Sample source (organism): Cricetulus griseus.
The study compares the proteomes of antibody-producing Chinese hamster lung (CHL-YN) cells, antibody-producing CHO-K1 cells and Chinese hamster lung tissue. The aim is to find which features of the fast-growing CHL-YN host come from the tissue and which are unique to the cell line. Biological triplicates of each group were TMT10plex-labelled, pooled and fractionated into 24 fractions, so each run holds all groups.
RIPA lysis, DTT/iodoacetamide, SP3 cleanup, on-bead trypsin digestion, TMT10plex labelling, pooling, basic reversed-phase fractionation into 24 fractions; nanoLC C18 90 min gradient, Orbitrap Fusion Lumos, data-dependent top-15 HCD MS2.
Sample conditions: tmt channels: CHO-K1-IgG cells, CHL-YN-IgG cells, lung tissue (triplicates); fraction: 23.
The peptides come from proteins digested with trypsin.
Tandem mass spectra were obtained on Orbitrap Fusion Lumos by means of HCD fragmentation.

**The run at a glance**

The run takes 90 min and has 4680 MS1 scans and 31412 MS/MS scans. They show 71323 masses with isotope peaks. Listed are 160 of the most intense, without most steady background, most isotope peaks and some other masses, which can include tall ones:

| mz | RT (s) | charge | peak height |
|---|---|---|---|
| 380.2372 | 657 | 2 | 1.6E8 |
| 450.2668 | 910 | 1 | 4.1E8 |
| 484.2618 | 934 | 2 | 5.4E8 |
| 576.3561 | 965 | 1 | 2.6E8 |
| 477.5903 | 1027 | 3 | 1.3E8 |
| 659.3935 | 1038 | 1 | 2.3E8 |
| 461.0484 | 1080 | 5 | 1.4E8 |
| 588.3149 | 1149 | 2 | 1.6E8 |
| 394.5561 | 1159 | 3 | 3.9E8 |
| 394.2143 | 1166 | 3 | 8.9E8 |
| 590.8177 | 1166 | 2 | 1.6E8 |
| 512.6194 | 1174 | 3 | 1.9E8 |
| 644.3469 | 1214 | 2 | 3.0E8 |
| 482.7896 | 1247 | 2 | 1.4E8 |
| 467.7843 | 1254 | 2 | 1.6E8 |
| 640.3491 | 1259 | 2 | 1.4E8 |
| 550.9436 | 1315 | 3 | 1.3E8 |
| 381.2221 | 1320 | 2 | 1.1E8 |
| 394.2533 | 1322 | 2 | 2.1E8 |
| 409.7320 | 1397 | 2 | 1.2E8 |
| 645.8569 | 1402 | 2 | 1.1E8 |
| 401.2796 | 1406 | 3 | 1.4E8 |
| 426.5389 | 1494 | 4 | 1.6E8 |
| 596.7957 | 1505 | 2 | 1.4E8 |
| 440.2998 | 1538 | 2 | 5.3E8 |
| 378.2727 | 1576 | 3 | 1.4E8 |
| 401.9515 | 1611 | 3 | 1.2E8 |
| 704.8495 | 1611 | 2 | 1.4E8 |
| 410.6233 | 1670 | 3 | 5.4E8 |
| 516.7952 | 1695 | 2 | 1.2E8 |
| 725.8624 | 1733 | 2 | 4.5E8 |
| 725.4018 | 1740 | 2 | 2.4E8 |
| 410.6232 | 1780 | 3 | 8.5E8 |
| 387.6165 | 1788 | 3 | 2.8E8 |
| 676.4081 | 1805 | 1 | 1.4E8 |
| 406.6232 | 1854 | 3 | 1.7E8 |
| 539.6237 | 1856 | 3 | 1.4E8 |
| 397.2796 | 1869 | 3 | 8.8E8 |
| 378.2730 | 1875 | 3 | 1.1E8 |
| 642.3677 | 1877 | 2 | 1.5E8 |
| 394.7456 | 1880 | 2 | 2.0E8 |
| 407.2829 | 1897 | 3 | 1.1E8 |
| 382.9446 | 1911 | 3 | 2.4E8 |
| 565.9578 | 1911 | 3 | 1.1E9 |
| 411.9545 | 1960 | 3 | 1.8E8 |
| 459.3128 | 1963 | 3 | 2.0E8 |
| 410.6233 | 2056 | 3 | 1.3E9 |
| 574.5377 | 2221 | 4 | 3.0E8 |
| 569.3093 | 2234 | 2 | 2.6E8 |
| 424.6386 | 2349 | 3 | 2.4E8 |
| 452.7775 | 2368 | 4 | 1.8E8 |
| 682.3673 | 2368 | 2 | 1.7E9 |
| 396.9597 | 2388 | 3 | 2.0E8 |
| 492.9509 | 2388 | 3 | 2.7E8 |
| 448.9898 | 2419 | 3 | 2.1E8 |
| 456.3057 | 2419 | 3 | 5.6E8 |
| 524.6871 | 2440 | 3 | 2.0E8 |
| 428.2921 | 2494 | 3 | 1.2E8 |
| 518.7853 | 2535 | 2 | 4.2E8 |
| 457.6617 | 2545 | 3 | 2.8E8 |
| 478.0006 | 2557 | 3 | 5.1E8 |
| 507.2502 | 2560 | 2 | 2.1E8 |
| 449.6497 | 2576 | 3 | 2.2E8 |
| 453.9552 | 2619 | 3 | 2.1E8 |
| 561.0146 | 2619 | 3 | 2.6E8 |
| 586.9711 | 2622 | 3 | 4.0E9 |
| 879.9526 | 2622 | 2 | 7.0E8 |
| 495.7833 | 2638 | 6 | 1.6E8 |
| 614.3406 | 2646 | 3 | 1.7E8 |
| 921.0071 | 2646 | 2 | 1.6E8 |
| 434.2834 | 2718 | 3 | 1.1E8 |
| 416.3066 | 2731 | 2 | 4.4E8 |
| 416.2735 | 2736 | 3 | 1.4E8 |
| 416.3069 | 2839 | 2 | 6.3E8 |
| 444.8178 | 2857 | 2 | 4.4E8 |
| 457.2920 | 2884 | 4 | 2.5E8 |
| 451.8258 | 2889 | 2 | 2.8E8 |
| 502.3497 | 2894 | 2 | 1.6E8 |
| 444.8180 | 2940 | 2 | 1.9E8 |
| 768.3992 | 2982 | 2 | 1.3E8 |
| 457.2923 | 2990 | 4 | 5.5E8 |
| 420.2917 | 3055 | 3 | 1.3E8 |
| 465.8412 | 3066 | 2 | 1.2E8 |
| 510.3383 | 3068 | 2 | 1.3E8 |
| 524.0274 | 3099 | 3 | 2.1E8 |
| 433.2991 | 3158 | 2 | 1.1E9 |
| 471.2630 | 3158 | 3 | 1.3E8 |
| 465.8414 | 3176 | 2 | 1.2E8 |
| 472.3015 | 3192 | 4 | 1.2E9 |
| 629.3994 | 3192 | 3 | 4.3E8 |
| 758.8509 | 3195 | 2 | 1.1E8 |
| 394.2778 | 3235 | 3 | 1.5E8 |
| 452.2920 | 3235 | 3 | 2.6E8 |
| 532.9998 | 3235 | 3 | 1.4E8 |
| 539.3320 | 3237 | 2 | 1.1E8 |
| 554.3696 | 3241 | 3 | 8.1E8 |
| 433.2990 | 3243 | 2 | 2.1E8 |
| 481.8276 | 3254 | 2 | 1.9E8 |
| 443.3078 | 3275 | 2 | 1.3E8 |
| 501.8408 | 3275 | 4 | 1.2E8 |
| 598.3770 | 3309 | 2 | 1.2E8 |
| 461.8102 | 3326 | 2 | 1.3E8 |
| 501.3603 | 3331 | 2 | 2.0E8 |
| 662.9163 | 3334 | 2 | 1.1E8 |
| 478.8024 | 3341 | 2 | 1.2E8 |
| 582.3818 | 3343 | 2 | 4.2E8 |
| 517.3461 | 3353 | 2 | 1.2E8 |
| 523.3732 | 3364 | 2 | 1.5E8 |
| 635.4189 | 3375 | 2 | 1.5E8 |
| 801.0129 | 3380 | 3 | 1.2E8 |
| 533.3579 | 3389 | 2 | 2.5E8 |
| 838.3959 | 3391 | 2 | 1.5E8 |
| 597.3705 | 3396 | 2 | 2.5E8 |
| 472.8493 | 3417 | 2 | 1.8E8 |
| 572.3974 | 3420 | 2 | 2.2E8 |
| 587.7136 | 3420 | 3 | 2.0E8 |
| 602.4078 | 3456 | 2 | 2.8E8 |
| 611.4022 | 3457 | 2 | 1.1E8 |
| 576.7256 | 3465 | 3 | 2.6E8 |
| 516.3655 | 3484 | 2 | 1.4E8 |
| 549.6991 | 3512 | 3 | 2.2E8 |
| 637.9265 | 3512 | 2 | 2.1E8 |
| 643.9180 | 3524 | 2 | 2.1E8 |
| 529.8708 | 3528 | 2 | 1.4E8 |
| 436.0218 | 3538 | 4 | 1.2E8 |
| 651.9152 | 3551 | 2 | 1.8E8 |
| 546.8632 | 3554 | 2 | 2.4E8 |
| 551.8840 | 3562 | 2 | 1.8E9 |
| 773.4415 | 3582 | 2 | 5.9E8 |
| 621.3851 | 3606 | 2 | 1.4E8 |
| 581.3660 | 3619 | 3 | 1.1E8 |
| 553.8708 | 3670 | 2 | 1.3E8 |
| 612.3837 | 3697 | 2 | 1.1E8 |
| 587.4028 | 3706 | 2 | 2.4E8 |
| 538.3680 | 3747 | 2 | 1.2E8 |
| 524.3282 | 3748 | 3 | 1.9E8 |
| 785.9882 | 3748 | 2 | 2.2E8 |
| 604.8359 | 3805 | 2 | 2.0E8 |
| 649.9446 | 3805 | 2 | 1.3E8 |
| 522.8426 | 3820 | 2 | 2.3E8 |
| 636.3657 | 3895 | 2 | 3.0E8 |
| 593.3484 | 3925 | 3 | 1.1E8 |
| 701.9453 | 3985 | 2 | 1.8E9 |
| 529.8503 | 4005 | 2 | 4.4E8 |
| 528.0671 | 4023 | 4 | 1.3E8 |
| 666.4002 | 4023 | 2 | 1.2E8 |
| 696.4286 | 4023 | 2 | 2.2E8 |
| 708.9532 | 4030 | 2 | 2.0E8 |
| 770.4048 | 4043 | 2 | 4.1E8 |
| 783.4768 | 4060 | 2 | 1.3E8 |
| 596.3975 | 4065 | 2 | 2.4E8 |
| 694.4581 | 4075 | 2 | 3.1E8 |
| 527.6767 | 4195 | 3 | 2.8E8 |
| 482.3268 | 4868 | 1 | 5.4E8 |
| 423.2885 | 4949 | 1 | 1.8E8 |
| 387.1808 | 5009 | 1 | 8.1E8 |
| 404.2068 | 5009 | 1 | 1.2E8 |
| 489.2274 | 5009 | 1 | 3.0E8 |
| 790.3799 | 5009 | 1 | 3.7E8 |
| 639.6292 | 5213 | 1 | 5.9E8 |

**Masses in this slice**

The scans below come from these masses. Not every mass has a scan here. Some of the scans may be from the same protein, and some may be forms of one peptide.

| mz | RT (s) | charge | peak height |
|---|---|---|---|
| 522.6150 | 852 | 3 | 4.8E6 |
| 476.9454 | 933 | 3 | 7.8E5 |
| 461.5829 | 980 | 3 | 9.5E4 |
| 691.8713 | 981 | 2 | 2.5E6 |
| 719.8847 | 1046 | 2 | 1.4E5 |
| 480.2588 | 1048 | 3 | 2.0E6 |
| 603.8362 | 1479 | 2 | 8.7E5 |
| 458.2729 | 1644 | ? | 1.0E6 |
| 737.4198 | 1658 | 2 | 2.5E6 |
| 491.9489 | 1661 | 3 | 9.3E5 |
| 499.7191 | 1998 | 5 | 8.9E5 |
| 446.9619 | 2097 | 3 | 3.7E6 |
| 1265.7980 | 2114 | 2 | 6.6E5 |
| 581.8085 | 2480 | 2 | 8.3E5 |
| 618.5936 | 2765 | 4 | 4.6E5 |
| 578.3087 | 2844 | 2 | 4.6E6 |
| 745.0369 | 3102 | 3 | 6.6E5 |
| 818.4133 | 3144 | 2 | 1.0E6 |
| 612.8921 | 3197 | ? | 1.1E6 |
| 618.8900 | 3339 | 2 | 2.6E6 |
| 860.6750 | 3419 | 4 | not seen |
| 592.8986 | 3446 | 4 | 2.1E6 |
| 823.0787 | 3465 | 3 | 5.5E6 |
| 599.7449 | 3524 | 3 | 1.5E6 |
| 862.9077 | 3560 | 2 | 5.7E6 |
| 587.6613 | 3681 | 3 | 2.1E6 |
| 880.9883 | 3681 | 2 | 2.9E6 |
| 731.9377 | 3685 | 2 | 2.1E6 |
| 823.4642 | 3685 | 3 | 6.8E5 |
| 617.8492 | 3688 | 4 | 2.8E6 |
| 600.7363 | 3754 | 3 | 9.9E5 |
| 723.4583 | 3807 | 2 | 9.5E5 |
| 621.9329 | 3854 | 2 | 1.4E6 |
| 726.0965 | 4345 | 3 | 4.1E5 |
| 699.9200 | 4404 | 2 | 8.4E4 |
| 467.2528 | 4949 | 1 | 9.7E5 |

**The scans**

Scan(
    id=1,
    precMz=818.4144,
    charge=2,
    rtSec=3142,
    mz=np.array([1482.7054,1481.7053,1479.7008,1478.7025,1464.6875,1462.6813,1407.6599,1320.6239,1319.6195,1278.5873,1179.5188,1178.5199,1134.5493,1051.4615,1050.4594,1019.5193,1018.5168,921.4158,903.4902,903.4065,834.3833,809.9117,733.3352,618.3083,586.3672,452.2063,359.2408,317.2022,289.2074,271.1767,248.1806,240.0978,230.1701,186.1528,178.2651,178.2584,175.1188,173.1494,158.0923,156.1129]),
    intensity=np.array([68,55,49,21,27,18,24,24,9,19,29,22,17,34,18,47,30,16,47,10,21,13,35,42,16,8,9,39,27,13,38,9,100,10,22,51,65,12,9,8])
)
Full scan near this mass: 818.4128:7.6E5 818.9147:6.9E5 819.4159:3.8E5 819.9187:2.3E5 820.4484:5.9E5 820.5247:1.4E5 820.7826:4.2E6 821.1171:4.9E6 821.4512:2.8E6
Proposed sequence: [+229.1629]-SWDDTSEQVALR
Match probability: 0.99
From: Inter-alpha-trypsin inhibitor heavy chain H5 isoform X2 (Itih5, A0A8C2LCJ3)
Annotated peaks: 158.0923: y1-NH3, 175.1188: y1, 230.1701: cleaved tag, 271.1767: y2-NH3, 289.2074: a1, 317.2022: b1, 359.2408: y3, 586.3672: y5, 618.3083: b3, 733.3352: b4, 834.3833: b5, 903.4065: b6-H2O, 903.4902: y8, 921.4158: b6, 1018.5168: y9, 1050.4594: b7, 1178.5199: b8, 1179.5188: b8 iso1, 1319.6195: y11

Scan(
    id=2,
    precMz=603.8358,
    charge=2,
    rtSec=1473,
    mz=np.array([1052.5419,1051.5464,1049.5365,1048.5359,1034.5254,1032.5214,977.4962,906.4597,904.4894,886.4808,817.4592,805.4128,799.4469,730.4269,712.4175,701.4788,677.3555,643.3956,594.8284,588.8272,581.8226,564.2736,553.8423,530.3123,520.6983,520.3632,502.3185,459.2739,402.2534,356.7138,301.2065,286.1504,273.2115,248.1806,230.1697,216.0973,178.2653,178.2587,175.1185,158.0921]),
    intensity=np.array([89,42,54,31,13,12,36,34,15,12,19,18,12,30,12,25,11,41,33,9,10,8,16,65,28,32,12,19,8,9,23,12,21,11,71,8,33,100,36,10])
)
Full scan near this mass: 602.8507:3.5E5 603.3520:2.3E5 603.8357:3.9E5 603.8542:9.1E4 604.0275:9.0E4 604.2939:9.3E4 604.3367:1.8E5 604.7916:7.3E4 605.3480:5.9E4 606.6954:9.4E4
Proposed sequence: [+229.1629]-ATGALSSSQR
Match probability: 0.99
From: Leucine zipper protein 1 (Luzp1, A0A3L7I8J7)
Annotated peaks: 158.0921: y1-NH3, 175.1185: y1, 216.0973: int(SQ), 230.1697: cleaved tag, 273.2115: a1, 286.1504: y2-NH3, 301.2065: b1, 402.2534: b2, 459.2739: b3, 502.3185: a4, 530.3123: b4, 564.2736: y5, 594.8284: precursor-H2O++, 643.3956: b5, 677.3555: y6, 712.4175: b6-H2O, 730.4269: b6, 799.4469: b7-H2O, 805.4128: y8, 817.4592: b7, 886.4808: b8-H2O, 904.4894: b8, 906.4597: y9

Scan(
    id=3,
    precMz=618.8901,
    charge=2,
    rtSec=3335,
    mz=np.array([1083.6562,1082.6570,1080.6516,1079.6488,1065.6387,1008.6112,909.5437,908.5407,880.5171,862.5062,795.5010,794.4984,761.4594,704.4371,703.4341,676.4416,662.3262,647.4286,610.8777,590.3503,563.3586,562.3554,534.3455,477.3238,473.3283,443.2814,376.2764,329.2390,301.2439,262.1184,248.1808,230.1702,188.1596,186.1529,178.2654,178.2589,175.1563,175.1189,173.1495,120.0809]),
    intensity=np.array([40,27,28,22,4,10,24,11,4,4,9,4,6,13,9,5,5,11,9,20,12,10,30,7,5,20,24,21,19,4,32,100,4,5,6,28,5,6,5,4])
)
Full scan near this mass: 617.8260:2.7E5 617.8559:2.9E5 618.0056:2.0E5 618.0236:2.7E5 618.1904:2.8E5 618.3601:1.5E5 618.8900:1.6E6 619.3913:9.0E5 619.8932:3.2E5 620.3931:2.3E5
Proposed sequence: [+229.1629]-VNFIGTK[+229.1629]
Match probability: 0.99
From: Sterol-4-alpha-carboxylate 3-dehydrogenase, decarboxylating (Nsdhl, A0A8C2M9Y1)
Annotated peaks: 120.0809: imm. F, 230.1702: cleaved tag, 301.2439: a1, 329.2390: b1, 376.2764: y1, 443.2814: b2, 477.3238: y2, 534.3455: y3, 562.3554: a3, 590.3503: b3, 647.4286: y4, 703.4341: b4, 794.4984: y5, 908.5407: y6

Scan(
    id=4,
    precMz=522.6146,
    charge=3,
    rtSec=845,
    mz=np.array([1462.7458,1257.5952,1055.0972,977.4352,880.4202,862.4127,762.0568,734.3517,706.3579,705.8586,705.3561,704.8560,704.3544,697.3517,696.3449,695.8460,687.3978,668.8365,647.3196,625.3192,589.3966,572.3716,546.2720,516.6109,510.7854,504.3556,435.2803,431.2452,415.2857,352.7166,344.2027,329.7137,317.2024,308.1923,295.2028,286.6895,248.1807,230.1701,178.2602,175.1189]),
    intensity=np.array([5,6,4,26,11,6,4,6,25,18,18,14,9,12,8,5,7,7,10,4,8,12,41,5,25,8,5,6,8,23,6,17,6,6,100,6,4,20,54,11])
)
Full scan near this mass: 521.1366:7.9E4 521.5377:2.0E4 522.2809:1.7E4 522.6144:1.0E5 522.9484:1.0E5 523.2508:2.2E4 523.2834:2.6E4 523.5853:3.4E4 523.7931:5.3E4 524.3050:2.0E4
Proposed sequence: not identified

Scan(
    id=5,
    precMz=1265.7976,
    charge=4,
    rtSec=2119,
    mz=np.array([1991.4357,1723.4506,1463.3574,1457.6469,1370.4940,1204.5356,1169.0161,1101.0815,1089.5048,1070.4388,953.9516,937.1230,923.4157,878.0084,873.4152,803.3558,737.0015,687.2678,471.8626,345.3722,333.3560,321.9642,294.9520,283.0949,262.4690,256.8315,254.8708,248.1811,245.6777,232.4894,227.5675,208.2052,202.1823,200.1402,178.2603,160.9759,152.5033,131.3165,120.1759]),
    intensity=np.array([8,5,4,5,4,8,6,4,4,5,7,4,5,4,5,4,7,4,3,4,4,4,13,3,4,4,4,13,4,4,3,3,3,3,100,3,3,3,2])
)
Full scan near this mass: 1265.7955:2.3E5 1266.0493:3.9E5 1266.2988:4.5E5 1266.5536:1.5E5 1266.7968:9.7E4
Proposed sequence: not identified

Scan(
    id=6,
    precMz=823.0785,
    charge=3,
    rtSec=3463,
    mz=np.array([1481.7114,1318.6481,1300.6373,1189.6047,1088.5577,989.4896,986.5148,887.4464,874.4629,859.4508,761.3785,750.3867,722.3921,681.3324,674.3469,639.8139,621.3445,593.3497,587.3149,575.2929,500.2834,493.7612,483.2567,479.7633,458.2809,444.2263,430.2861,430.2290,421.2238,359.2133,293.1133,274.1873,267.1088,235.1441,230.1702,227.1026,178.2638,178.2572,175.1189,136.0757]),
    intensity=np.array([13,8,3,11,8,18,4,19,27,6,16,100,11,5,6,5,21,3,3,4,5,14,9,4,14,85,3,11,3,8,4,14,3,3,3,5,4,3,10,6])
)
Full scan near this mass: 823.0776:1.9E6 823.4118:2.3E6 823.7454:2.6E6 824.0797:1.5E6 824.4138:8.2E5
Proposed sequence: [+229.1629]-EVYEHVYETVDISSSPEVR
Match probability: 0.99
From: Protein lin-7 homolog (Lin7c, G3I6E3)
Annotated peaks: 136.0757: imm. Y, 175.1189: y1, 227.1026: int(PE), 230.1702: cleaved tag, 267.1088: int(EH), 274.1873: y2, 293.1133: int(YE), 359.2133: b1, 430.2861: a2, 444.2263: b5++, 458.2809: b2, 483.2567: y4-NH3, 493.7612: b6++, 500.2834: y4, 575.2929: b7++, 587.3149: y5, 593.3497: a3, 621.3445: b3, 639.8139: b8++, 674.3469: y6, 681.3324: b9-H2O++, 722.3921: a4, 750.3867: b4, 761.3785: y7, 859.4508: a5, 874.4629: y8, 887.4464: b5, 986.5148: b6, 989.4896: y9, 1088.5577: y10, 1189.6047: y11, 1300.6373: y12-H2O, 1318.6481: y12, 1481.7114: y13

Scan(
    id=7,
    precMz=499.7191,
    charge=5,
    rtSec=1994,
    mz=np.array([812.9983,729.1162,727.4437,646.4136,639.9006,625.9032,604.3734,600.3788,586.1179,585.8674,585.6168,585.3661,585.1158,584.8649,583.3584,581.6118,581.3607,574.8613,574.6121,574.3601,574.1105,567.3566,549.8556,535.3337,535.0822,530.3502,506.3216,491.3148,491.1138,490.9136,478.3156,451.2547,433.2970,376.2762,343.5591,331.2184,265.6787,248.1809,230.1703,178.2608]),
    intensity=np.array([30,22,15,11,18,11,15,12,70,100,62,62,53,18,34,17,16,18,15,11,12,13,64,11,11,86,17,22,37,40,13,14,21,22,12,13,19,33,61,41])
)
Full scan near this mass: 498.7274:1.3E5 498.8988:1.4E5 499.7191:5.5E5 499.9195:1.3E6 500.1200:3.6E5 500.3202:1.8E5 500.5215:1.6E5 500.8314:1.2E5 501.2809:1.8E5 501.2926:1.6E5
Proposed sequence: [+229.1629]-TPSK[+229.1629]RPGLTPNK[+229.1629]PGK[+229.1629]
Match probability: 0.99
From: Protein regulator of cytokinesis 1 isoform X1 (Prc1, A0A9J7FMG0)
Annotated peaks: 230.1703: cleaved tag, 265.6787: y3++, 331.2184: b1, 343.5591: b5+++, 376.2762: y1, 433.2970: y2, 506.3216: b5-NH3++, 530.3502: y3, 549.8556: y6++, 583.3584: b7-NH3++, 600.3788: y7++, 639.9006: b8-NH3++

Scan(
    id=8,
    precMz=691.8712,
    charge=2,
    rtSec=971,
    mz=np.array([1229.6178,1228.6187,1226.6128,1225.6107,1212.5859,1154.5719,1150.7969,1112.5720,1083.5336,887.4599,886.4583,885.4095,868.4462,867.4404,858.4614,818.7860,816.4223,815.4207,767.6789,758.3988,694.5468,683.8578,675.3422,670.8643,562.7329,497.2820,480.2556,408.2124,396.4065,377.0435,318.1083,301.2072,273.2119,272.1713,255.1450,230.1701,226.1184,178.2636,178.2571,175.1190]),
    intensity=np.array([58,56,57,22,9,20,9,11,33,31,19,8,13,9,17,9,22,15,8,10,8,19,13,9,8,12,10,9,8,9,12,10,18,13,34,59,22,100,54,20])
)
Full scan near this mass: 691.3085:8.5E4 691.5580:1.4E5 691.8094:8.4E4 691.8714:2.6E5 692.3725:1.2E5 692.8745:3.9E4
Proposed sequence: [+229.1629]-ASQNQGAPQPR
Match probability: 0.99
From: Melanoma-associated antigen D1 (Maged1, G3HQ41)
Annotated peaks: 175.1190: y1, 226.1184: int(GAP), 230.1701: cleaved tag, 255.1450: y2-NH3, 272.1713: y2, 273.2119: a1, 301.2072: b1, 480.2556: y4-NH3, 497.2820: y4, 758.3988: b5, 815.4207: b6, 858.4614: a7, 867.4404: y8, 868.4462: b7-H2O, 886.4583: b7

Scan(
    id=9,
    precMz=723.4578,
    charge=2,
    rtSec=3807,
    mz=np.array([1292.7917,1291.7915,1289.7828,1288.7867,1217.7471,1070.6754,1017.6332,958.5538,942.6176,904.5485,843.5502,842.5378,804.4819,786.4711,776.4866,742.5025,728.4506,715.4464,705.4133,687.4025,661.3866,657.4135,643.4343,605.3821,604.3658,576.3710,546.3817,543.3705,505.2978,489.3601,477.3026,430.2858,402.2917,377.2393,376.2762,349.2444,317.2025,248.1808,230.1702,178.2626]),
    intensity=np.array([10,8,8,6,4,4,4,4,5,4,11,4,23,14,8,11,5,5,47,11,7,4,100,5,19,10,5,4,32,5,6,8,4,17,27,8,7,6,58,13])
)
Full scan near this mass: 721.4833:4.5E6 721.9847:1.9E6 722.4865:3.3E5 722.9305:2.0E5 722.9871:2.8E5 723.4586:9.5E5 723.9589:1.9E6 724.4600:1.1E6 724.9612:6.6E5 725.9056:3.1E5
Proposed sequence: [+229.1629]-SIINALTQK[+229.1629]
Match probability: 0.90
From: MORC family CW-type zinc finger protein 4 isoform X2 (Morc4, A0A8C2M287)
Annotated peaks: 230.1702: cleaved tag, 317.2025: b1, 376.2762: y1, 402.2917: a2, 430.2858: b2, 543.3705: b3, 605.3821: y3, 657.4135: b4, 728.4506: b5
Likely interfering peptide: [+229.1629]-FQVTVPGIK[+229.1629] [z=2] - 489.3601: y2, 505.2978: b2, 546.3817: y3, 604.3658: b3, 643.4343: y4, 705.4133: b4, 742.5025: y5, 804.4819: b5, 843.5502: y6, 942.6176: y7, 958.5538: b7, 1070.6754: y8

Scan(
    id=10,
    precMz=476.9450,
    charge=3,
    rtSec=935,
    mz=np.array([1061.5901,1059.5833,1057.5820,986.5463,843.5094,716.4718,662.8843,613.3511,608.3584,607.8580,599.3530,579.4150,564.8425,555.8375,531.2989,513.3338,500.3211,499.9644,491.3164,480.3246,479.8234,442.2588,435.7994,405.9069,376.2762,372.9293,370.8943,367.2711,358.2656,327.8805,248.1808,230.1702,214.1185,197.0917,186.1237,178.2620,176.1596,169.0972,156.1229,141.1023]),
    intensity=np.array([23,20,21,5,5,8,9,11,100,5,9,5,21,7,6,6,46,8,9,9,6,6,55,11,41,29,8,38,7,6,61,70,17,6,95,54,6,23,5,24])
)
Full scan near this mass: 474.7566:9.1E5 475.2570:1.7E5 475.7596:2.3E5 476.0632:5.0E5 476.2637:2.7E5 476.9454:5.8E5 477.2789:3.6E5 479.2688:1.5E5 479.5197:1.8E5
Proposed sequence: unknown

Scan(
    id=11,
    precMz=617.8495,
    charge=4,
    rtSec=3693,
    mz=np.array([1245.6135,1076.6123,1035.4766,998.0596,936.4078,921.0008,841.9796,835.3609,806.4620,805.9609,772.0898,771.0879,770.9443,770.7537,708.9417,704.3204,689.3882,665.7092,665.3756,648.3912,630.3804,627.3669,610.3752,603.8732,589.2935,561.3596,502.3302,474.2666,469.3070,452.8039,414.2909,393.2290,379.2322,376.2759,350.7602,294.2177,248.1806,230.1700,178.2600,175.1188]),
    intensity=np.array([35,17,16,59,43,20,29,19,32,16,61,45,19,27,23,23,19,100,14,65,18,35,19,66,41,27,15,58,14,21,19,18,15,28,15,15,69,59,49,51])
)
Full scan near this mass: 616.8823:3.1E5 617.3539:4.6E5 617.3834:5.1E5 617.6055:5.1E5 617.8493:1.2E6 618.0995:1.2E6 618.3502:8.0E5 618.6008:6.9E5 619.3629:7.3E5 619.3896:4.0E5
Proposed sequence: [+229.1629]-K[+229.1629]LFGYRPLVTMDDAVER
Match probability: 0.99
From: Sterol-4-alpha-carboxylate 3-dehydrogenase, decarboxylating (Nsdhl, A0A8C2M9Y1)
Annotated peaks: 175.1188: y1, 230.1700: cleaved tag, 294.2177: b1++, 350.7602: b2++, 452.8039: b4++, 474.2666: y4, 589.2935: y5, 603.8732: b6-NH3++, 627.3669: b12+++, 665.7092: b13+++, 689.3882: b14+++, 704.3204: y6, 708.9417: b8-NH3++, 835.3609: y7, 936.4078: y8, 998.0596: b13++, 1035.4766: y9, 1245.6135: y11

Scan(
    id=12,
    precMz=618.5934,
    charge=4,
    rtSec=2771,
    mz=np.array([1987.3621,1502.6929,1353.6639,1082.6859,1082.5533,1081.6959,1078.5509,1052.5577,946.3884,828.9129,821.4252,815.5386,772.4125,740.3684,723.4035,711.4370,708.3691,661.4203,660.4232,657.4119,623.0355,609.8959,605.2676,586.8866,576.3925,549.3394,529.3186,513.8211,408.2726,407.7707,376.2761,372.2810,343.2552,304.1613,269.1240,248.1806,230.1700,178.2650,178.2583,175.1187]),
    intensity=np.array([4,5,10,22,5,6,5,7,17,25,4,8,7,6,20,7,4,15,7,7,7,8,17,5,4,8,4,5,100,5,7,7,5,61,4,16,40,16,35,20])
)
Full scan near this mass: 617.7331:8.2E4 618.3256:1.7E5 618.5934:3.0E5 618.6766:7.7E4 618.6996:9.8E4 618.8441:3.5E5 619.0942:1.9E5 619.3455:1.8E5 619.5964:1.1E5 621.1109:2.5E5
Proposed sequence: [+229.1629]-IK[+229.1629]DPNAAK[+229.1629]PEDWDER
Match probability: 0.99
From: a variant or close relative of Calreticulin (CALR, Q8K3H7)
Annotated peaks: 175.1187: y1, 230.1700: cleaved tag, 304.1613: y2, 343.2552: b1, 408.2726: b3++, 513.8211: b5++, 549.3394: b6++, 605.2676: y4, 623.0355: b11+++, 711.4370: int(PNAAK[+229.1629]), 723.4035: b13+++, 815.5386: b3, 828.9129: y12++, 946.3884: y7

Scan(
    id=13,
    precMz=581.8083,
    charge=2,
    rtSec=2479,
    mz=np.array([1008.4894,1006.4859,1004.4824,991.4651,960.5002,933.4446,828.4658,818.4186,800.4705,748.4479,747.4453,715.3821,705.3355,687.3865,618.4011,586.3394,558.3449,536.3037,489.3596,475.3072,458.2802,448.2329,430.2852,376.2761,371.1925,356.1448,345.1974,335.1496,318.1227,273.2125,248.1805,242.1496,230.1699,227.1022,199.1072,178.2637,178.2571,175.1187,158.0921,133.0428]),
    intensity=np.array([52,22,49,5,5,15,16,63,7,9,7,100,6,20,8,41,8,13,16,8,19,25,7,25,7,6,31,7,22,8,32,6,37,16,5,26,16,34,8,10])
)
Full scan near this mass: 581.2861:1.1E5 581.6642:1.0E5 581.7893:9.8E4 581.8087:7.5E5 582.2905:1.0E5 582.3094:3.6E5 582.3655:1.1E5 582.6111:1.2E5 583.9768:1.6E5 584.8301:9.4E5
Proposed sequence: [+229.1629]-DLQEIC[+57.0215]R
Match probability: 0.99
From: Family with sequence similarity 83, member D (Fam83d, G3GY01)
Annotated peaks: 133.0428: imm. C(cam), 158.0921: y1-NH3, 175.1187: y1, 230.1699: cleaved tag, 242.1496: int(LQ), 318.1227: y2-NH3, 335.1496: y2, 345.1974: b1, 371.1925: int(LQE), 430.2852: a2, 448.2329: y3, 458.2802: b2, 558.3449: a3, 586.3394: b3, 687.3865: a4, 705.3355: y5, 715.3821: b4, 800.4705: a5, 818.4186: y6, 828.4658: b5

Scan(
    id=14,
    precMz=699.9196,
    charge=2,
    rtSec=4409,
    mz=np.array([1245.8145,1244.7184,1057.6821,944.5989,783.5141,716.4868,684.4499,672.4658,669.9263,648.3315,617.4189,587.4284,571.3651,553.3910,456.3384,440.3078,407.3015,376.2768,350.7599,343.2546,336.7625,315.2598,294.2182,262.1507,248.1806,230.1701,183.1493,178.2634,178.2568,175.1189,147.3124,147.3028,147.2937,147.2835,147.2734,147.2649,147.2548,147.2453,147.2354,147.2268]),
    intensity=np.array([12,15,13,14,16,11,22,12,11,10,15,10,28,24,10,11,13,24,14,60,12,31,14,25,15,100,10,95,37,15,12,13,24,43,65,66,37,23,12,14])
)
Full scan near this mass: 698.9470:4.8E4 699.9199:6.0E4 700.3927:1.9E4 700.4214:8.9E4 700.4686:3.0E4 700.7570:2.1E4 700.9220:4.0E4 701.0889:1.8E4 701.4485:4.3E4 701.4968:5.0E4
Proposed sequence: unassigned

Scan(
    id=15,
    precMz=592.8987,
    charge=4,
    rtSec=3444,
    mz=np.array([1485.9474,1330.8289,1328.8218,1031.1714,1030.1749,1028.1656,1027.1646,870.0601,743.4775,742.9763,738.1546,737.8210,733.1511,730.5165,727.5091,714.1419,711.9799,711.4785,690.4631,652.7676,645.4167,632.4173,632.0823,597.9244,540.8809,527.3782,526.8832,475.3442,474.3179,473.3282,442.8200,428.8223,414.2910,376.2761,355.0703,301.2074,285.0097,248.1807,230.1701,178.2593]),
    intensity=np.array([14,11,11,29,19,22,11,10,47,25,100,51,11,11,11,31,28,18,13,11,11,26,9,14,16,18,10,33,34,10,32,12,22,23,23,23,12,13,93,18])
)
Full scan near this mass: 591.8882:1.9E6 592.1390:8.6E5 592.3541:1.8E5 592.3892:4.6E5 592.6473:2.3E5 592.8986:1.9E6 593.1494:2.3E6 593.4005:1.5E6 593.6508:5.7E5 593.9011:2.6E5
Proposed sequence: [+229.1629]-AIIK[+229.1629]PVIIDK[+229.1629]DVK[+229.1629]
Match probability: 0.99
From: Leucine zipper protein 1 (Luzp1, A0A3L7I8J7)
Annotated peaks: 230.1701: cleaved tag, 301.2074: b1, 376.2761: y1, 414.2910: b2, 442.8200: b4++, 474.3179: y4++, 475.3442: y2, 527.3782: b3, 540.8809: b6++, 632.0823: b11+++, 711.4785: b9++, 711.9799: b9++ iso1, 742.9763: y9++

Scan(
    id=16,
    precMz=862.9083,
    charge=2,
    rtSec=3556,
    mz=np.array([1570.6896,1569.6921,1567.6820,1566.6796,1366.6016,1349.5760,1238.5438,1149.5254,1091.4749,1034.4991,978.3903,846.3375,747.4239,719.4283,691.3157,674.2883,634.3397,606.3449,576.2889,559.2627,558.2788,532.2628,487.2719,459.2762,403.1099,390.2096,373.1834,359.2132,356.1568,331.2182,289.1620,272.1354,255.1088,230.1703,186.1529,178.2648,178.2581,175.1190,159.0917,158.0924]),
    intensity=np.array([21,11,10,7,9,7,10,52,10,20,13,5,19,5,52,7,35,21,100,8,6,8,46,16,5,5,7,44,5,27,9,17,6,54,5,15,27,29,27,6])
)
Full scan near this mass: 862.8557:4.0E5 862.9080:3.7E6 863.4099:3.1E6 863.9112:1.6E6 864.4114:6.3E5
Proposed sequence: [+229.1629]-EQFLDGDDWTNR
Match probability: 0.99
From: Calreticulin (CALR, Q8K3H7)
Annotated peaks: 158.0924: y1-NH3, 159.0917: imm. W, 175.1190: y1, 230.1703: cleaved tag, 272.1354: y2-NH3, 289.1620: y2, 331.2182: a1, 359.2132: b1, 373.1834: y3-NH3, 390.2096: y3, 403.1099: int(DGDD), 459.2762: a2, 487.2719: b2, 558.2788: y4-H2O, 559.2627: y4-NH3, 576.2889: y4, 606.3449: a3, 634.3397: b3, 674.2883: y5-NH3, 691.3157: y5, 719.4283: a4, 747.4239: b4, 846.3375: y7-NH3, 978.3903: y8, 1034.4991: b7, 1091.4749: y9, 1149.5254: b8, 1238.5438: y10, 1349.5760: y11-NH3, 1366.6016: y11

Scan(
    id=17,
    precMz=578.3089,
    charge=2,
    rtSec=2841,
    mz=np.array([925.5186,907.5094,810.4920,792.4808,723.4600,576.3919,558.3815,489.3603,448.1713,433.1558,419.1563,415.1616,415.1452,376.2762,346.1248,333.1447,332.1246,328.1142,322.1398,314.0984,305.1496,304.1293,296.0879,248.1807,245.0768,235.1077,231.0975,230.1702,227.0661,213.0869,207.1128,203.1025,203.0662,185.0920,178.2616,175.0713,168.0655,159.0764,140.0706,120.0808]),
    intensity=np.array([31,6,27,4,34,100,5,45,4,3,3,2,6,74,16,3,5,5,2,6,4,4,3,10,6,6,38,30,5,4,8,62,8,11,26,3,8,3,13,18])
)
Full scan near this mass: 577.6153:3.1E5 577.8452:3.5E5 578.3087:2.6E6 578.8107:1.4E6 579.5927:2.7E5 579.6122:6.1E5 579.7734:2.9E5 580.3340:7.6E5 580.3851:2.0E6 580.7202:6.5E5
Proposed sequence: TEDSFSLK[+229.1629]
Match probability: 0.99
From: Antithrombin-III (I79_003298, G3GZL3)
Annotated peaks: 120.0808: imm. F, 175.0713: int(DS-CO), 203.0662: int(DS), 203.1025: a2, 207.1128: int(SF-CO), 213.0869: b2-H2O, 227.0661: int(ED-H2O), 230.1702: cleaved tag, 231.0975: b2, 235.1077: int(SF), 245.0768: int(ED), 304.1293: int(SFS-H2O), 322.1398: int(SFS), 328.1142: b3-H2O, 346.1248: b3, 376.2762: y1, 415.1452: b4-H2O, 433.1558: b4, 489.3603: y2, 558.3815: y3-H2O, 576.3919: y3, 723.4600: y4, 792.4808: y5-H2O, 810.4920: y5, 907.5094: y6-H2O, 925.5186: y6

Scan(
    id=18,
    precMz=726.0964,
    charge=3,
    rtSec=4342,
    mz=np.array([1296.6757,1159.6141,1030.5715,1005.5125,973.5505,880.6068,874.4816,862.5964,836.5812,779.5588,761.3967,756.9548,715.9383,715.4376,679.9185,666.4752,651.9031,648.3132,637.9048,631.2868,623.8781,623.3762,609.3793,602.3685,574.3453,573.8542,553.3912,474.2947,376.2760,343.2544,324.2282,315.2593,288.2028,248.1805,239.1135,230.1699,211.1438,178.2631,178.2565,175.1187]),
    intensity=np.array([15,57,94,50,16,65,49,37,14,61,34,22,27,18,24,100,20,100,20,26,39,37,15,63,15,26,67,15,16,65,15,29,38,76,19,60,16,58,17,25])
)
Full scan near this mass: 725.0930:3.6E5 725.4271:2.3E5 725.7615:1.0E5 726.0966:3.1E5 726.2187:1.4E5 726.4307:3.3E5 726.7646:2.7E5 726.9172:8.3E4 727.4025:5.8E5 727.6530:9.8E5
Proposed sequence: [+229.1629]-LPLLLTHEGVLLPGSTMR
Match probability: 0.99
From: Lon protease homolog 2, peroxisomal (Lonp2, A0A061IGA0)
Annotated peaks: 175.1187: y1, 211.1438: int(PL), 230.1699: cleaved tag, 239.1135: int(TH), 315.2593: a1, 324.2282: int(PLL), 343.2544: b1, 553.3912: b3, 573.8542: b8++, 602.3685: b9++, 631.2868: y6-NH3, 648.3132: y6, 651.9031: b10++, 666.4752: b4, 761.3967: y7, 779.5588: b5, 862.5964: b6-H2O, 874.4816: y8, 880.6068: b6, 973.5505: y9, 1030.5715: y10, 1159.6141: y11, 1296.6757: y12

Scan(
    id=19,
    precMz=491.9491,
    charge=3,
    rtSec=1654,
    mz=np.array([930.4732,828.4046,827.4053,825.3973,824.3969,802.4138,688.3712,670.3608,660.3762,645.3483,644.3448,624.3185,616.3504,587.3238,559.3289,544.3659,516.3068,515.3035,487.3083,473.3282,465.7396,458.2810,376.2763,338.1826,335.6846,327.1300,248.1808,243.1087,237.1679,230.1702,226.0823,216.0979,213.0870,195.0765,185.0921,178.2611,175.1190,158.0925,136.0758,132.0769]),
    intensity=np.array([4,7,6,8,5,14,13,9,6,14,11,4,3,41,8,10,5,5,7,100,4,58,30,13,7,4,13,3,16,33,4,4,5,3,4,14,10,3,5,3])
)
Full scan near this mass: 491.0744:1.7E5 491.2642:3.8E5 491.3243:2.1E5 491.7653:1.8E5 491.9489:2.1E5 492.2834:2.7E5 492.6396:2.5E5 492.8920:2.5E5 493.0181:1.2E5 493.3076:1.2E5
Proposed sequence: [+229.1629]-K[+100.0160]ETNQAPK[+229.1629]
Match probability: 0.90
From: Leucine-rich repeat-containing protein 59 (Lrrc59, A0A3L7HDV9)
Annotated peaks: 216.0979: int(TN), 230.1702: cleaved tag, 237.1679: y2++, 243.1087: int(NQ), 335.6846: b3-H2O++, 376.2763: y1, 458.2810: b1, 465.7396: b5++, 473.3282: y2, 544.3659: y3, 559.3289: a2, 587.3238: b2, 660.3762: a3, 670.3608: b3-H2O, 688.3712: b3, 802.4138: b4, 930.4732: b5

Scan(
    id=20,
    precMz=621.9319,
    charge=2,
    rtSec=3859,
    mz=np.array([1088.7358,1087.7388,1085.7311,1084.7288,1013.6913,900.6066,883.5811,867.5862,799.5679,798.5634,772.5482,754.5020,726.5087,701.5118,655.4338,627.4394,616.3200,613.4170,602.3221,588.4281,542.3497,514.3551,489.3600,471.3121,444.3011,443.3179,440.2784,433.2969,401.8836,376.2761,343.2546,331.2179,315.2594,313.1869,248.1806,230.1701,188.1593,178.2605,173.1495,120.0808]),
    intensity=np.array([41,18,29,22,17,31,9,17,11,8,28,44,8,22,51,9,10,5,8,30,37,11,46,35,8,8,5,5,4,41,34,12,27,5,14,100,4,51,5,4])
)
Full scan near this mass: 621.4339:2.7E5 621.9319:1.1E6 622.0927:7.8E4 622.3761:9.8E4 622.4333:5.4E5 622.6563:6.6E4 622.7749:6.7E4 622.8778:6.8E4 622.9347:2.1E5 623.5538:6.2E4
Proposed sequence: [+229.1629]-LQALVLK[+229.1629]
Match probability: 0.99
From: Serine/threonine-protein kinase Nek9 (Nek9, A0A8C2QLT0)
Annotated peaks: 230.1701: cleaved tag, 313.1869: int(QAL), 315.2594: a1, 343.2546: b1, 376.2761: y1, 443.3179: a2, 471.3121: b2, 489.3600: y2, 514.3551: a3, 542.3497: b3, 588.4281: y3, 613.4170: precursor-NH3++, 627.4394: a4, 655.4338: b4, 701.5118: y4, 726.5087: a5, 754.5020: b5, 772.5482: y5, 867.5862: b6, 883.5811: y6-NH3, 900.6066: y6

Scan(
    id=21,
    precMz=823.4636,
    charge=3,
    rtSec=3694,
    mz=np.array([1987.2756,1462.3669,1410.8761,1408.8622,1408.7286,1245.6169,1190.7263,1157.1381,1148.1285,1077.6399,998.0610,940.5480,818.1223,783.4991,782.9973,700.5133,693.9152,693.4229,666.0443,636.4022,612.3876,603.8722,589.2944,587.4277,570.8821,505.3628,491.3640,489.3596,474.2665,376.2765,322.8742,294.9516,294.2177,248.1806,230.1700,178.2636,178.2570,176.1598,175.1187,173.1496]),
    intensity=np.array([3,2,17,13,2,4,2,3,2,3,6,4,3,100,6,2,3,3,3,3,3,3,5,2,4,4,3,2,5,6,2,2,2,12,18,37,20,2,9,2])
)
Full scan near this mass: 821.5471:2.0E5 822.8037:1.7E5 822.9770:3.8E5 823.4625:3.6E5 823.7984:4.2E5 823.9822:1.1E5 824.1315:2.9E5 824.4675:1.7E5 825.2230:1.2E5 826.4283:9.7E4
Same neutral mass as scan 11, at another charge and at about the same time. Recurring here: scan 11's b1++, b13++, y1, y4, y5 and y11.
Proposed sequence: [+229.1629]-K[+229.1629]LFGYRPLVTMDDAVER
Match probability: 0.90
From: Sterol-4-alpha-carboxylate 3-dehydrogenase, decarboxylating (Nsdhl, A0A8C2M9Y1)
Annotated peaks: 175.1187: y1, 230.1700: cleaved tag, 294.2177: b1++, 474.2665: y4, 587.4277: b1, 589.2944: y5, 603.8722: b6-NH3++, 612.3876: b6++, 700.5133: b2, 940.5480: b12++, 998.0610: b13++, 1245.6169: y11

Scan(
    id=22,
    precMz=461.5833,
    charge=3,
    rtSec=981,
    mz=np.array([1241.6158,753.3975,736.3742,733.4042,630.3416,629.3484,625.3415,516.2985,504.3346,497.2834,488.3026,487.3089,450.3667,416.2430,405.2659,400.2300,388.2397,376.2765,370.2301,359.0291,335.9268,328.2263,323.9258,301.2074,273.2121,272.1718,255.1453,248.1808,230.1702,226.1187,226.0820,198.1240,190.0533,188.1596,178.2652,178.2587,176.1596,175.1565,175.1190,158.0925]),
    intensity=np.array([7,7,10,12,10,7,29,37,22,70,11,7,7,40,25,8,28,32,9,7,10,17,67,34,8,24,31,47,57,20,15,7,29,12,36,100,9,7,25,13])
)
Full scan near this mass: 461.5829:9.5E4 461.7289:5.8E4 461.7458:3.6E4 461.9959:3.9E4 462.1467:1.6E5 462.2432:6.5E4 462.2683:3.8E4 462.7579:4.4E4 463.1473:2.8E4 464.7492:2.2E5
The same neutral mass as scan 8, in a different charge state and at about the same time. The peaks in common include scan 8's b1, y1, y2 and y4.
Proposed sequence: [+229.1629]-ASQNQGAPQPR
Match probability: 0.99
From: Melanoma-associated antigen D1 (Maged1, G3HQ41)
Annotated peaks: 158.0925: y1-NH3, 175.1190: y1, 226.1187: int(GAP), 230.1702: cleaved tag, 255.1453: y2-NH3, 272.1718: y2, 273.2121: a1, 301.2074: b1, 370.2301: b2-H2O, 388.2397: b2, 400.2300: y3, 488.3026: a3, 497.2834: y4, 516.2985: b3, 625.3415: y6, 630.3416: b4, 736.3742: y7-NH3, 753.3975: y7

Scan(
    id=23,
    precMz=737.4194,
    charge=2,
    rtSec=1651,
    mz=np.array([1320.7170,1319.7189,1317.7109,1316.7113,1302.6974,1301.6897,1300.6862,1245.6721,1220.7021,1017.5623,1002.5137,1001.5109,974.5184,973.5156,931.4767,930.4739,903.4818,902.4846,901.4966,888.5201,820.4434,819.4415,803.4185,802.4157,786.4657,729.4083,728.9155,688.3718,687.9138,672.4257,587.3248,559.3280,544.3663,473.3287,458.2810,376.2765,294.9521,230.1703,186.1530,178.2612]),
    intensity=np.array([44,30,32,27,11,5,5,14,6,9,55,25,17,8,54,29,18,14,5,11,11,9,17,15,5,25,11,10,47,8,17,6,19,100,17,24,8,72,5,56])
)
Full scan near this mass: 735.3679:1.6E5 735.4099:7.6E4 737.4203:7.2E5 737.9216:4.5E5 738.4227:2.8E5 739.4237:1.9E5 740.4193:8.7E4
The same neutral mass as scan 19, at another charge and at about the same time. The peaks in common include scan 19's b1, b2, b3, b4, b5, y1, y2 and y3.
Proposed sequence: [+229.1629]-K[+100.0160]ETNQAPK[+229.1629]
Match probability: 0.90
From: Leucine-rich repeat-containing protein 59 (Lrrc59, A0A3L7HDV9)
Annotated peaks: 230.1703: cleaved tag, 376.2765: y1, 458.2810: b1, 473.3287: y2, 544.3663: y3, 559.3280: a2, 587.3248: b2, 672.4257: y4, 688.3718: b3, 786.4657: y5, 802.4157: b4, 902.4846: a5, 930.4739: b5, 973.5156: a6, 1001.5109: b6

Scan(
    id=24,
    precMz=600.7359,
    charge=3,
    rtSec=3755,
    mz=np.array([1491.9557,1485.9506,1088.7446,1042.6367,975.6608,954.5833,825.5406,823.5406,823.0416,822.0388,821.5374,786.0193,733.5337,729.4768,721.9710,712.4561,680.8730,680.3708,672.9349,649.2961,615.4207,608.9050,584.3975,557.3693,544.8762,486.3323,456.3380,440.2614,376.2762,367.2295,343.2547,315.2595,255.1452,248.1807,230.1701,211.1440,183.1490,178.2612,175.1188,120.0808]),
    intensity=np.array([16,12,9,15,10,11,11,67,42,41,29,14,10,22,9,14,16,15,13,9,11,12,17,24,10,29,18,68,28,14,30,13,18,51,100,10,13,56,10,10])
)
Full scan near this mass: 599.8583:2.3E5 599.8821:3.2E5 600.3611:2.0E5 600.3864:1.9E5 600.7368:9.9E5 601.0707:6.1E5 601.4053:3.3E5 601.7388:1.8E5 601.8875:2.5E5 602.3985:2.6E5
Proposed sequence: [+229.1629]-LLQQLEIK[+229.1629]K[+229.1629]
Match probability: 0.99
From: Protein regulator of cytokinesis 1 isoform X1 (Prc1, A0A9J7FMG0)
Annotated peaks: 230.1701: cleaved tag, 315.2595: a1, 343.2547: b1, 376.2762: y1, 456.3380: b2, 544.8762: y5++, 584.3975: b3, 608.9050: y6++, 672.9349: y7++, 712.4561: b4, 729.4768: y8++, 733.5337: y2, 825.5406: b5, 954.5833: b6, 975.6608: y4, 1088.7446: y5

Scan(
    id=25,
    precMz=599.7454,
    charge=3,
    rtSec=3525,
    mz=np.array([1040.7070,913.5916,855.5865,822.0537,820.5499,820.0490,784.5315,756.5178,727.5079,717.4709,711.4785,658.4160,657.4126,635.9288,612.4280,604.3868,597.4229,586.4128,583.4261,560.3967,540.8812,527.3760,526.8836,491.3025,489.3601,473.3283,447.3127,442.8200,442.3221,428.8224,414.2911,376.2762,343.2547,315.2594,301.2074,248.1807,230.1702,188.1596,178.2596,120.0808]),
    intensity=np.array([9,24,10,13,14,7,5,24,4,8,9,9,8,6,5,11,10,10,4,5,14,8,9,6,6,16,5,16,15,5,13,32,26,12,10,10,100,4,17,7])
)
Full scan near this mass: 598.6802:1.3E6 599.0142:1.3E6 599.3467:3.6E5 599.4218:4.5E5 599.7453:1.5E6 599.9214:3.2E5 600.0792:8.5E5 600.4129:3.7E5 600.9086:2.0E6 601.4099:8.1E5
Compared with scan 15, this peptide measures about 571.35 Da lighter. Shared peaks include scan 15's b1, b2, b3, b4++, b6++, b9++ and y1.
Proposed sequence: [+229.1629]-AIIK[+229.1629]PVIIDK[+229.1629]
Match probability: 0.99
From: Leucine zipper protein 1 (Luzp1, A0A3L7I8J7)
Annotated peaks: 230.1702: cleaved tag, 301.2074: b1, 376.2762: y1, 414.2911: b2, 442.8200: b4++, 491.3025: y2, 527.3760: b3, 540.8812: b6++, 597.4229: b7++, 604.3868: y3, 635.9288: y7++, 711.4785: b9++, 717.4709: y4, 913.5916: y6

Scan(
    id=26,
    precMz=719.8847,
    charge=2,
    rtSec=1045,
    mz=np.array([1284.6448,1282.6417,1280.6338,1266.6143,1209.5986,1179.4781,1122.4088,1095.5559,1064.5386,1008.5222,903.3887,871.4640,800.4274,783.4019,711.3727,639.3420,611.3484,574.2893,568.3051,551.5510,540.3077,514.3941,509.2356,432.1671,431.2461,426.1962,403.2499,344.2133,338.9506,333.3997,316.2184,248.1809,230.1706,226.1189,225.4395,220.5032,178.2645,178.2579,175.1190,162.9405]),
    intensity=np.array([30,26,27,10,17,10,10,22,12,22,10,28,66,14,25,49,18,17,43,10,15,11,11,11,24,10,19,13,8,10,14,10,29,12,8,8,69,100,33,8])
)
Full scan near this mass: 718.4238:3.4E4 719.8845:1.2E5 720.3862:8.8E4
Proposed sequence: [+229.1629]-NSHAPQAETVR
Match probability: 0.99
From: Leucine zipper protein 1 (Luzp1, A0A3L7I8J7)
Annotated peaks: 175.1190: y1, 226.1189: int(PQ), 230.1706: cleaved tag, 316.2184: a1, 344.2133: b1, 403.2499: a2, 426.1962: int(PQAE), 431.2461: b2, 540.3077: a3, 568.3051: b3, 574.2893: b9-H2O++, 611.3484: a4, 639.3420: b4, 711.3727: precursor-NH3++, 783.4019: y7-NH3, 800.4274: y7, 871.4640: y8, 1008.5222: y9, 1064.5386: b8, 1095.5559: y10

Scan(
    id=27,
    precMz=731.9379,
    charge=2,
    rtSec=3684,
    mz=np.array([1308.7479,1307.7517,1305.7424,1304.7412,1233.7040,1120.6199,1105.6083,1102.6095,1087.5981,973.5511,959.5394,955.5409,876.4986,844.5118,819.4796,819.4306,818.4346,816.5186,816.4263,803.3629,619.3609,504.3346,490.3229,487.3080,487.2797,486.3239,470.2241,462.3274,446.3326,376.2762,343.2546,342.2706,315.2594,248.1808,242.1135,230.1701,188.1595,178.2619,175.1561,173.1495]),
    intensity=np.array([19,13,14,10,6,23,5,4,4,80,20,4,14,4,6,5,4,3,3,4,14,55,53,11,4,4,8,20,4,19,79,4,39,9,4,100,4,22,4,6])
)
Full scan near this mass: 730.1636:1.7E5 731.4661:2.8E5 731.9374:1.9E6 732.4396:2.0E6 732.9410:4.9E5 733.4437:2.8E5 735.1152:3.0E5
Proposed sequence: [+229.1629]-LFPGSLDQK[+229.1629]
Match probability: 0.99
From: Calreticulin (CALR, Q8K3H7)
Annotated peaks: 230.1701: cleaved tag, 242.1135: int(PGS), 315.2594: a1, 343.2546: b1, 376.2762: y1, 462.3274: a2, 470.2241: int(PGSLD), 486.3239: y2-H2O, 487.2797: y7++, 487.3080: y2-NH3, 490.3229: b2, 504.3346: y2, 619.3609: y3, 816.5186: a6, 819.4796: y5, 844.5118: b6, 876.4986: y6, 955.5409: y7-H2O, 959.5394: b7, 973.5511: y7, 1087.5981: b8, 1102.6095: y8-H2O, 1120.6199: y8

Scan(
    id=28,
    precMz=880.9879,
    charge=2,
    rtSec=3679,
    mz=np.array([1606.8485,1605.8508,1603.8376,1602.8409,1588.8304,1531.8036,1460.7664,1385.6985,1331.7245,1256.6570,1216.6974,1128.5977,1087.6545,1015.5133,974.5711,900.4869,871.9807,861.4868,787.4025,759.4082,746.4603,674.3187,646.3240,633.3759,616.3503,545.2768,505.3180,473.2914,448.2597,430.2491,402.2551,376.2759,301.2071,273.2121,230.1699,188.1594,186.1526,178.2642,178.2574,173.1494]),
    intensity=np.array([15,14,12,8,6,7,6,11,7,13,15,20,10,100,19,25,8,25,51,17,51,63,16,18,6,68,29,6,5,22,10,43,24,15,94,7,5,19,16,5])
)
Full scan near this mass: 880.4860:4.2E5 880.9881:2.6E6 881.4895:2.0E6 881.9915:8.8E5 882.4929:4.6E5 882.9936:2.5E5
Proposed sequence: [+229.1629]-AEDELLDLQEK[+229.1629]
Match probability: 0.99
From: Leucine zipper protein 1 (Luzp1, A0A3L7I8J7)
Annotated peaks: 230.1699: cleaved tag, 273.2121: a1, 301.2071: b1, 376.2759: y1, 402.2551: a2, 430.2491: b2, 505.3180: y2, 545.2768: b3, 616.3503: y3-NH3, 633.3759: y3, 646.3240: a4, 674.3187: b4, 746.4603: y4, 759.4082: a5, 787.4025: b5, 861.4868: y5, 871.9807: precursor-H2O++, 900.4869: b6, 974.5711: y6, 1015.5133: b7, 1087.6545: y7, 1128.5977: b8, 1216.6974: y8, 1256.6570: b9, 1331.7245: y9, 1385.6985: b10, 1460.7664: y10

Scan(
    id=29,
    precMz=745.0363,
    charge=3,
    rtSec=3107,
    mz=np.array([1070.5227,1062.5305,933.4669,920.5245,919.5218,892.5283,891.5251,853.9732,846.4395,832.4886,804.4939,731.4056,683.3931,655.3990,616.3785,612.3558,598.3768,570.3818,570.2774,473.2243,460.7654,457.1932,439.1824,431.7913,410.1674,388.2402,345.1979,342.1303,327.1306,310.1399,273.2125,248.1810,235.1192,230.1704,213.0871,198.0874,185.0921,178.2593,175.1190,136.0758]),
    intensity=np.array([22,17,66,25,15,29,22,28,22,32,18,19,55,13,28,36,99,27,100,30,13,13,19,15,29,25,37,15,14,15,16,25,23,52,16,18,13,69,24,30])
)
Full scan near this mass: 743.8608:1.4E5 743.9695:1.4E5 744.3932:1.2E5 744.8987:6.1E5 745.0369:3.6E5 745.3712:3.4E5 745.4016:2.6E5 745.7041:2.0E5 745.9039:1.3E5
Proposed sequence: [+229.1629]-DPLGAYSETHSDDITQVR
Match probability: 0.99
From: WD repeat-containing protein 89 (Wdr89, A0A9J7G1K7)
Annotated peaks: 136.0758: imm. Y, 175.1190: y1, 230.1704: cleaved tag, 345.1979: b1, 612.3558: b4, 616.3785: y5, 655.3990: a5, 683.3931: b5, 731.4056: y6, 933.4669: y8, 1062.5305: b8, 1070.5227: y9
Likely interfering peptide: [+229.1629]-ASPLPHSPPDEL [z=2] - 388.2402: b2, 473.2243: y4, 570.2774: y5, 598.3768: b4, 832.4886: b6, 919.5218: b7

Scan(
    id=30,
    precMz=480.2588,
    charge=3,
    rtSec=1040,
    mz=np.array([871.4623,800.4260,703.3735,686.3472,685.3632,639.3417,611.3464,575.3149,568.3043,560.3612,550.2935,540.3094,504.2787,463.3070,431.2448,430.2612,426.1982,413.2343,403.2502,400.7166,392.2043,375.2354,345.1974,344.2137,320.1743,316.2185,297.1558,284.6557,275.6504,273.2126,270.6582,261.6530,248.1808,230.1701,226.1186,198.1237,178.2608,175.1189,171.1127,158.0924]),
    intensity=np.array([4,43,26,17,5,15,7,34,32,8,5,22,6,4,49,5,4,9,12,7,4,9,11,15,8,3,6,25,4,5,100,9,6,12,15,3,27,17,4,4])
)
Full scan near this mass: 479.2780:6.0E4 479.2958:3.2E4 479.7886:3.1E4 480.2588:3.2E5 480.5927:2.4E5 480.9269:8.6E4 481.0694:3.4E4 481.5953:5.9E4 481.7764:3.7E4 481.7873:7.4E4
Same neutral mass as scan 26, at another charge and at about the same time. Recurring here: that scan's b1, b2, b3, b4, y1, y7 and y8.
Proposed sequence: [+229.1629]-NSHAPQAETVR
Match probability: 0.99
From: Leucine zipper protein 1 (Luzp1, A0A3L7I8J7)
Annotated peaks: 158.0924: y1-NH3, 175.1189: y1, 198.1237: int(PQ-CO), 226.1186: int(PQ), 230.1701: cleaved tag, 275.6504: b3-H2O++, 284.6557: b3++, 297.1558: int(APQ), 316.2185: a1, 320.1743: b4++, 344.2137: b1, 375.2354: y3, 392.2043: y7-NH3++, 400.7166: y7++, 403.2502: a2, 413.2343: b2-H2O, 426.1982: int(PQAE), 431.2448: b2, 504.2787: y4, 540.3094: a3, 550.2935: b3-H2O, 568.3043: b3, 575.3149: y5, 611.3464: a4, 639.3417: b4, 685.3632: y6-H2O, 686.3472: y6-NH3, 703.3735: y6, 800.4260: y7, 871.4623: y8

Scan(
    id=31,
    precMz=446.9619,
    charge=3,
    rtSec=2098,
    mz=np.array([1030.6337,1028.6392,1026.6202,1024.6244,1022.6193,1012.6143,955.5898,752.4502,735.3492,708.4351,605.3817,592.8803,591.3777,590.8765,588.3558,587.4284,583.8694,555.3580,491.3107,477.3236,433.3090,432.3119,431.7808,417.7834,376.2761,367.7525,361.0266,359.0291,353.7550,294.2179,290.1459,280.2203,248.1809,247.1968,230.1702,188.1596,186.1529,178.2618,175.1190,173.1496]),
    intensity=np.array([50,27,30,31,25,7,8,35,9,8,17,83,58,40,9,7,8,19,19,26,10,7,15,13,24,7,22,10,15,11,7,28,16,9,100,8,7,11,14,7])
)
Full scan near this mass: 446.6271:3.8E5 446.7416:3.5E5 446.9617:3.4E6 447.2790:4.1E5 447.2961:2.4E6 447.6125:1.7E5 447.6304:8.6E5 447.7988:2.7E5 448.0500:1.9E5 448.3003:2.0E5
Proposed sequence: not identified

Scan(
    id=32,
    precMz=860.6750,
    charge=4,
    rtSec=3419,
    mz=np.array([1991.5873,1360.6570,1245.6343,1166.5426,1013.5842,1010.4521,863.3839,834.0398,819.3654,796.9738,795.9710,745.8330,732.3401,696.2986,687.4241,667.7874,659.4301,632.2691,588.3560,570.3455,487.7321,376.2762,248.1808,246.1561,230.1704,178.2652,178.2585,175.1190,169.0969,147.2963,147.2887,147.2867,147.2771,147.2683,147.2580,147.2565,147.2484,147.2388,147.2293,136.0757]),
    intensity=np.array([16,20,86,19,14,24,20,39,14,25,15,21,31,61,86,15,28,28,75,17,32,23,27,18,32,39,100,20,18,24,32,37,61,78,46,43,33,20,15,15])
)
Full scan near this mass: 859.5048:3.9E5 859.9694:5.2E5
Proposed sequence: [+229.1629]-LTGSVPAASYEEEELHHDPSEETLTIEAR
Match probability: 0.90
From: Selenoprotein N (I79_019013, G3I6A1)
Annotated peaks: 136.0757: imm. Y, 175.1190: y1, 230.1704: cleaved tag, 246.1561: y2, 570.3455: b4-H2O, 588.3560: b4, 659.4301: a5, 687.4241: b5, 1013.5842: b9, 1245.6343: y11, 1360.6570: y12

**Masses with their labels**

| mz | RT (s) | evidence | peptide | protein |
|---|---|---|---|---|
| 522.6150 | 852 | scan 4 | no label | - |
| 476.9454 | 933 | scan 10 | no label | - |
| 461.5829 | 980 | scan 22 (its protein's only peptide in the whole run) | [+229.1629]-ASQNQGAPQPR | Maged1 (rests on one peptide) |
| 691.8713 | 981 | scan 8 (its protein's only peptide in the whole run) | [+229.1629]-ASQNQGAPQPR | Maged1 (rests on one peptide) |
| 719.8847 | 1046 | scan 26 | [+229.1629]-NSHAPQAETVR | Luzp1 |
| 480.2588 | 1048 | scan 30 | [+229.1629]-NSHAPQAETVR | Luzp1 |
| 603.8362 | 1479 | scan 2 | [+229.1629]-ATGALSSSQR | Luzp1 |
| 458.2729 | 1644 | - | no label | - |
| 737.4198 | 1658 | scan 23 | [+229.1629]-K[+100.0160]ETNQAPK[+229.1629] | Lrrc59 |
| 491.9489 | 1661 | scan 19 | [+229.1629]-K[+100.0160]ETNQAPK[+229.1629] | Lrrc59 |
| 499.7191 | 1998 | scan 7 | [+229.1629]-TPSK[+229.1629]RPGLTPNK[+229.1629]PGK[+229.1629] | Prc1 |
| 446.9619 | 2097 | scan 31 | no label | - |
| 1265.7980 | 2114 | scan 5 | no label | - |
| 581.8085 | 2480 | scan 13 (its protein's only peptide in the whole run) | [+229.1629]-DLQEIC[+57.0215]R | Fam83d (rests on one peptide) |
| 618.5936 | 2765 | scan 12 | [+229.1629]-IK[+229.1629]DPNAAK[+229.1629]PEDWDER | a variant or close relative of CALR |
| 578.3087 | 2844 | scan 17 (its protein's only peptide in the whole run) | TEDSFSLK[+229.1629] | Antithrombin-III (G3GZL3) (rests on one peptide) |
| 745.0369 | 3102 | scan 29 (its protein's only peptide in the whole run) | [+229.1629]-DPLGAYSETHSDDITQVR | Wdr89 (rests on one peptide) |
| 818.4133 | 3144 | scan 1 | [+229.1629]-SWDDTSEQVALR | Itih5 |
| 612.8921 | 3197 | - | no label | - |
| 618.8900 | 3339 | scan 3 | [+229.1629]-VNFIGTK[+229.1629] | Nsdhl |
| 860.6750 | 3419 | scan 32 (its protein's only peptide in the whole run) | [+229.1629]-LTGSVPAASYEEEELHHDPSEETLTIEAR | Selenoprotein N (G3I6A1) (rests on one peptide) |
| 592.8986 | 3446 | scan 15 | [+229.1629]-AIIK[+229.1629]PVIIDK[+229.1629]DVK[+229.1629] | Luzp1 |
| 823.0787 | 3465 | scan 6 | [+229.1629]-EVYEHVYETVDISSSPEVR | Lin7c |
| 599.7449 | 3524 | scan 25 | [+229.1629]-AIIK[+229.1629]PVIIDK[+229.1629] | Luzp1 |
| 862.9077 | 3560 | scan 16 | [+229.1629]-EQFLDGDDWTNR | CALR |
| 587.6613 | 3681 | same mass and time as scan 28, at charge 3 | [+229.1629]-AEDELLDLQEK[+229.1629] | Luzp1 |
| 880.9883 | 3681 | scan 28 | [+229.1629]-AEDELLDLQEK[+229.1629] | Luzp1 |
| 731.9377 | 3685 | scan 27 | [+229.1629]-LFPGSLDQK[+229.1629] | CALR |
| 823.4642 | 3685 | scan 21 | [+229.1629]-K[+229.1629]LFGYRPLVTMDDAVER | Nsdhl |
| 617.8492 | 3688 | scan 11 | [+229.1629]-K[+229.1629]LFGYRPLVTMDDAVER | Nsdhl |
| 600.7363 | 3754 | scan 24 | [+229.1629]-LLQQLEIK[+229.1629]K[+229.1629] | Prc1 |
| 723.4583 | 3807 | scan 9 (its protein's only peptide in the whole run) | [+229.1629]-SIINALTQK[+229.1629] | Morc4 (rests on one peptide) |
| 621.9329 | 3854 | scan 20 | [+229.1629]-LQALVLK[+229.1629] | Nek9 |
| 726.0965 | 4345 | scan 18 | [+229.1629]-LPLLLTHEGVLLPGSTMR | Lonp2 |
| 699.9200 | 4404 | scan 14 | no label | - |
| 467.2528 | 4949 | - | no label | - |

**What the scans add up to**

- Scans 2, 15, 25, 26, 28 and 30: 5 peptides of Leucine zipper protein 1 (Luzp1, A0A3L7I8J7). These scans cover residues 40-50, 562-571, 752-764 and 888-898 of its 1069 residues.
- Scans 3, 11 and 21: 2 peptides of Sterol-4-alpha-carboxylate 3-dehydrogenase, decarboxylating (Nsdhl, A0A8C2M9Y1). These scans cover residues 105-111 and 330-346 of its 358 residues.
- Scans 7 and 24: 2 peptides of Protein regulator of cytokinesis 1 isoform X1 (Prc1, A0A9J7FMG0). These scans cover residues 221-229 and 470-484 of its 620 residues.
- Scans 12, 16 and 27: 3 peptides of Calreticulin (CALR, Q8K3H7) or of its close relatives.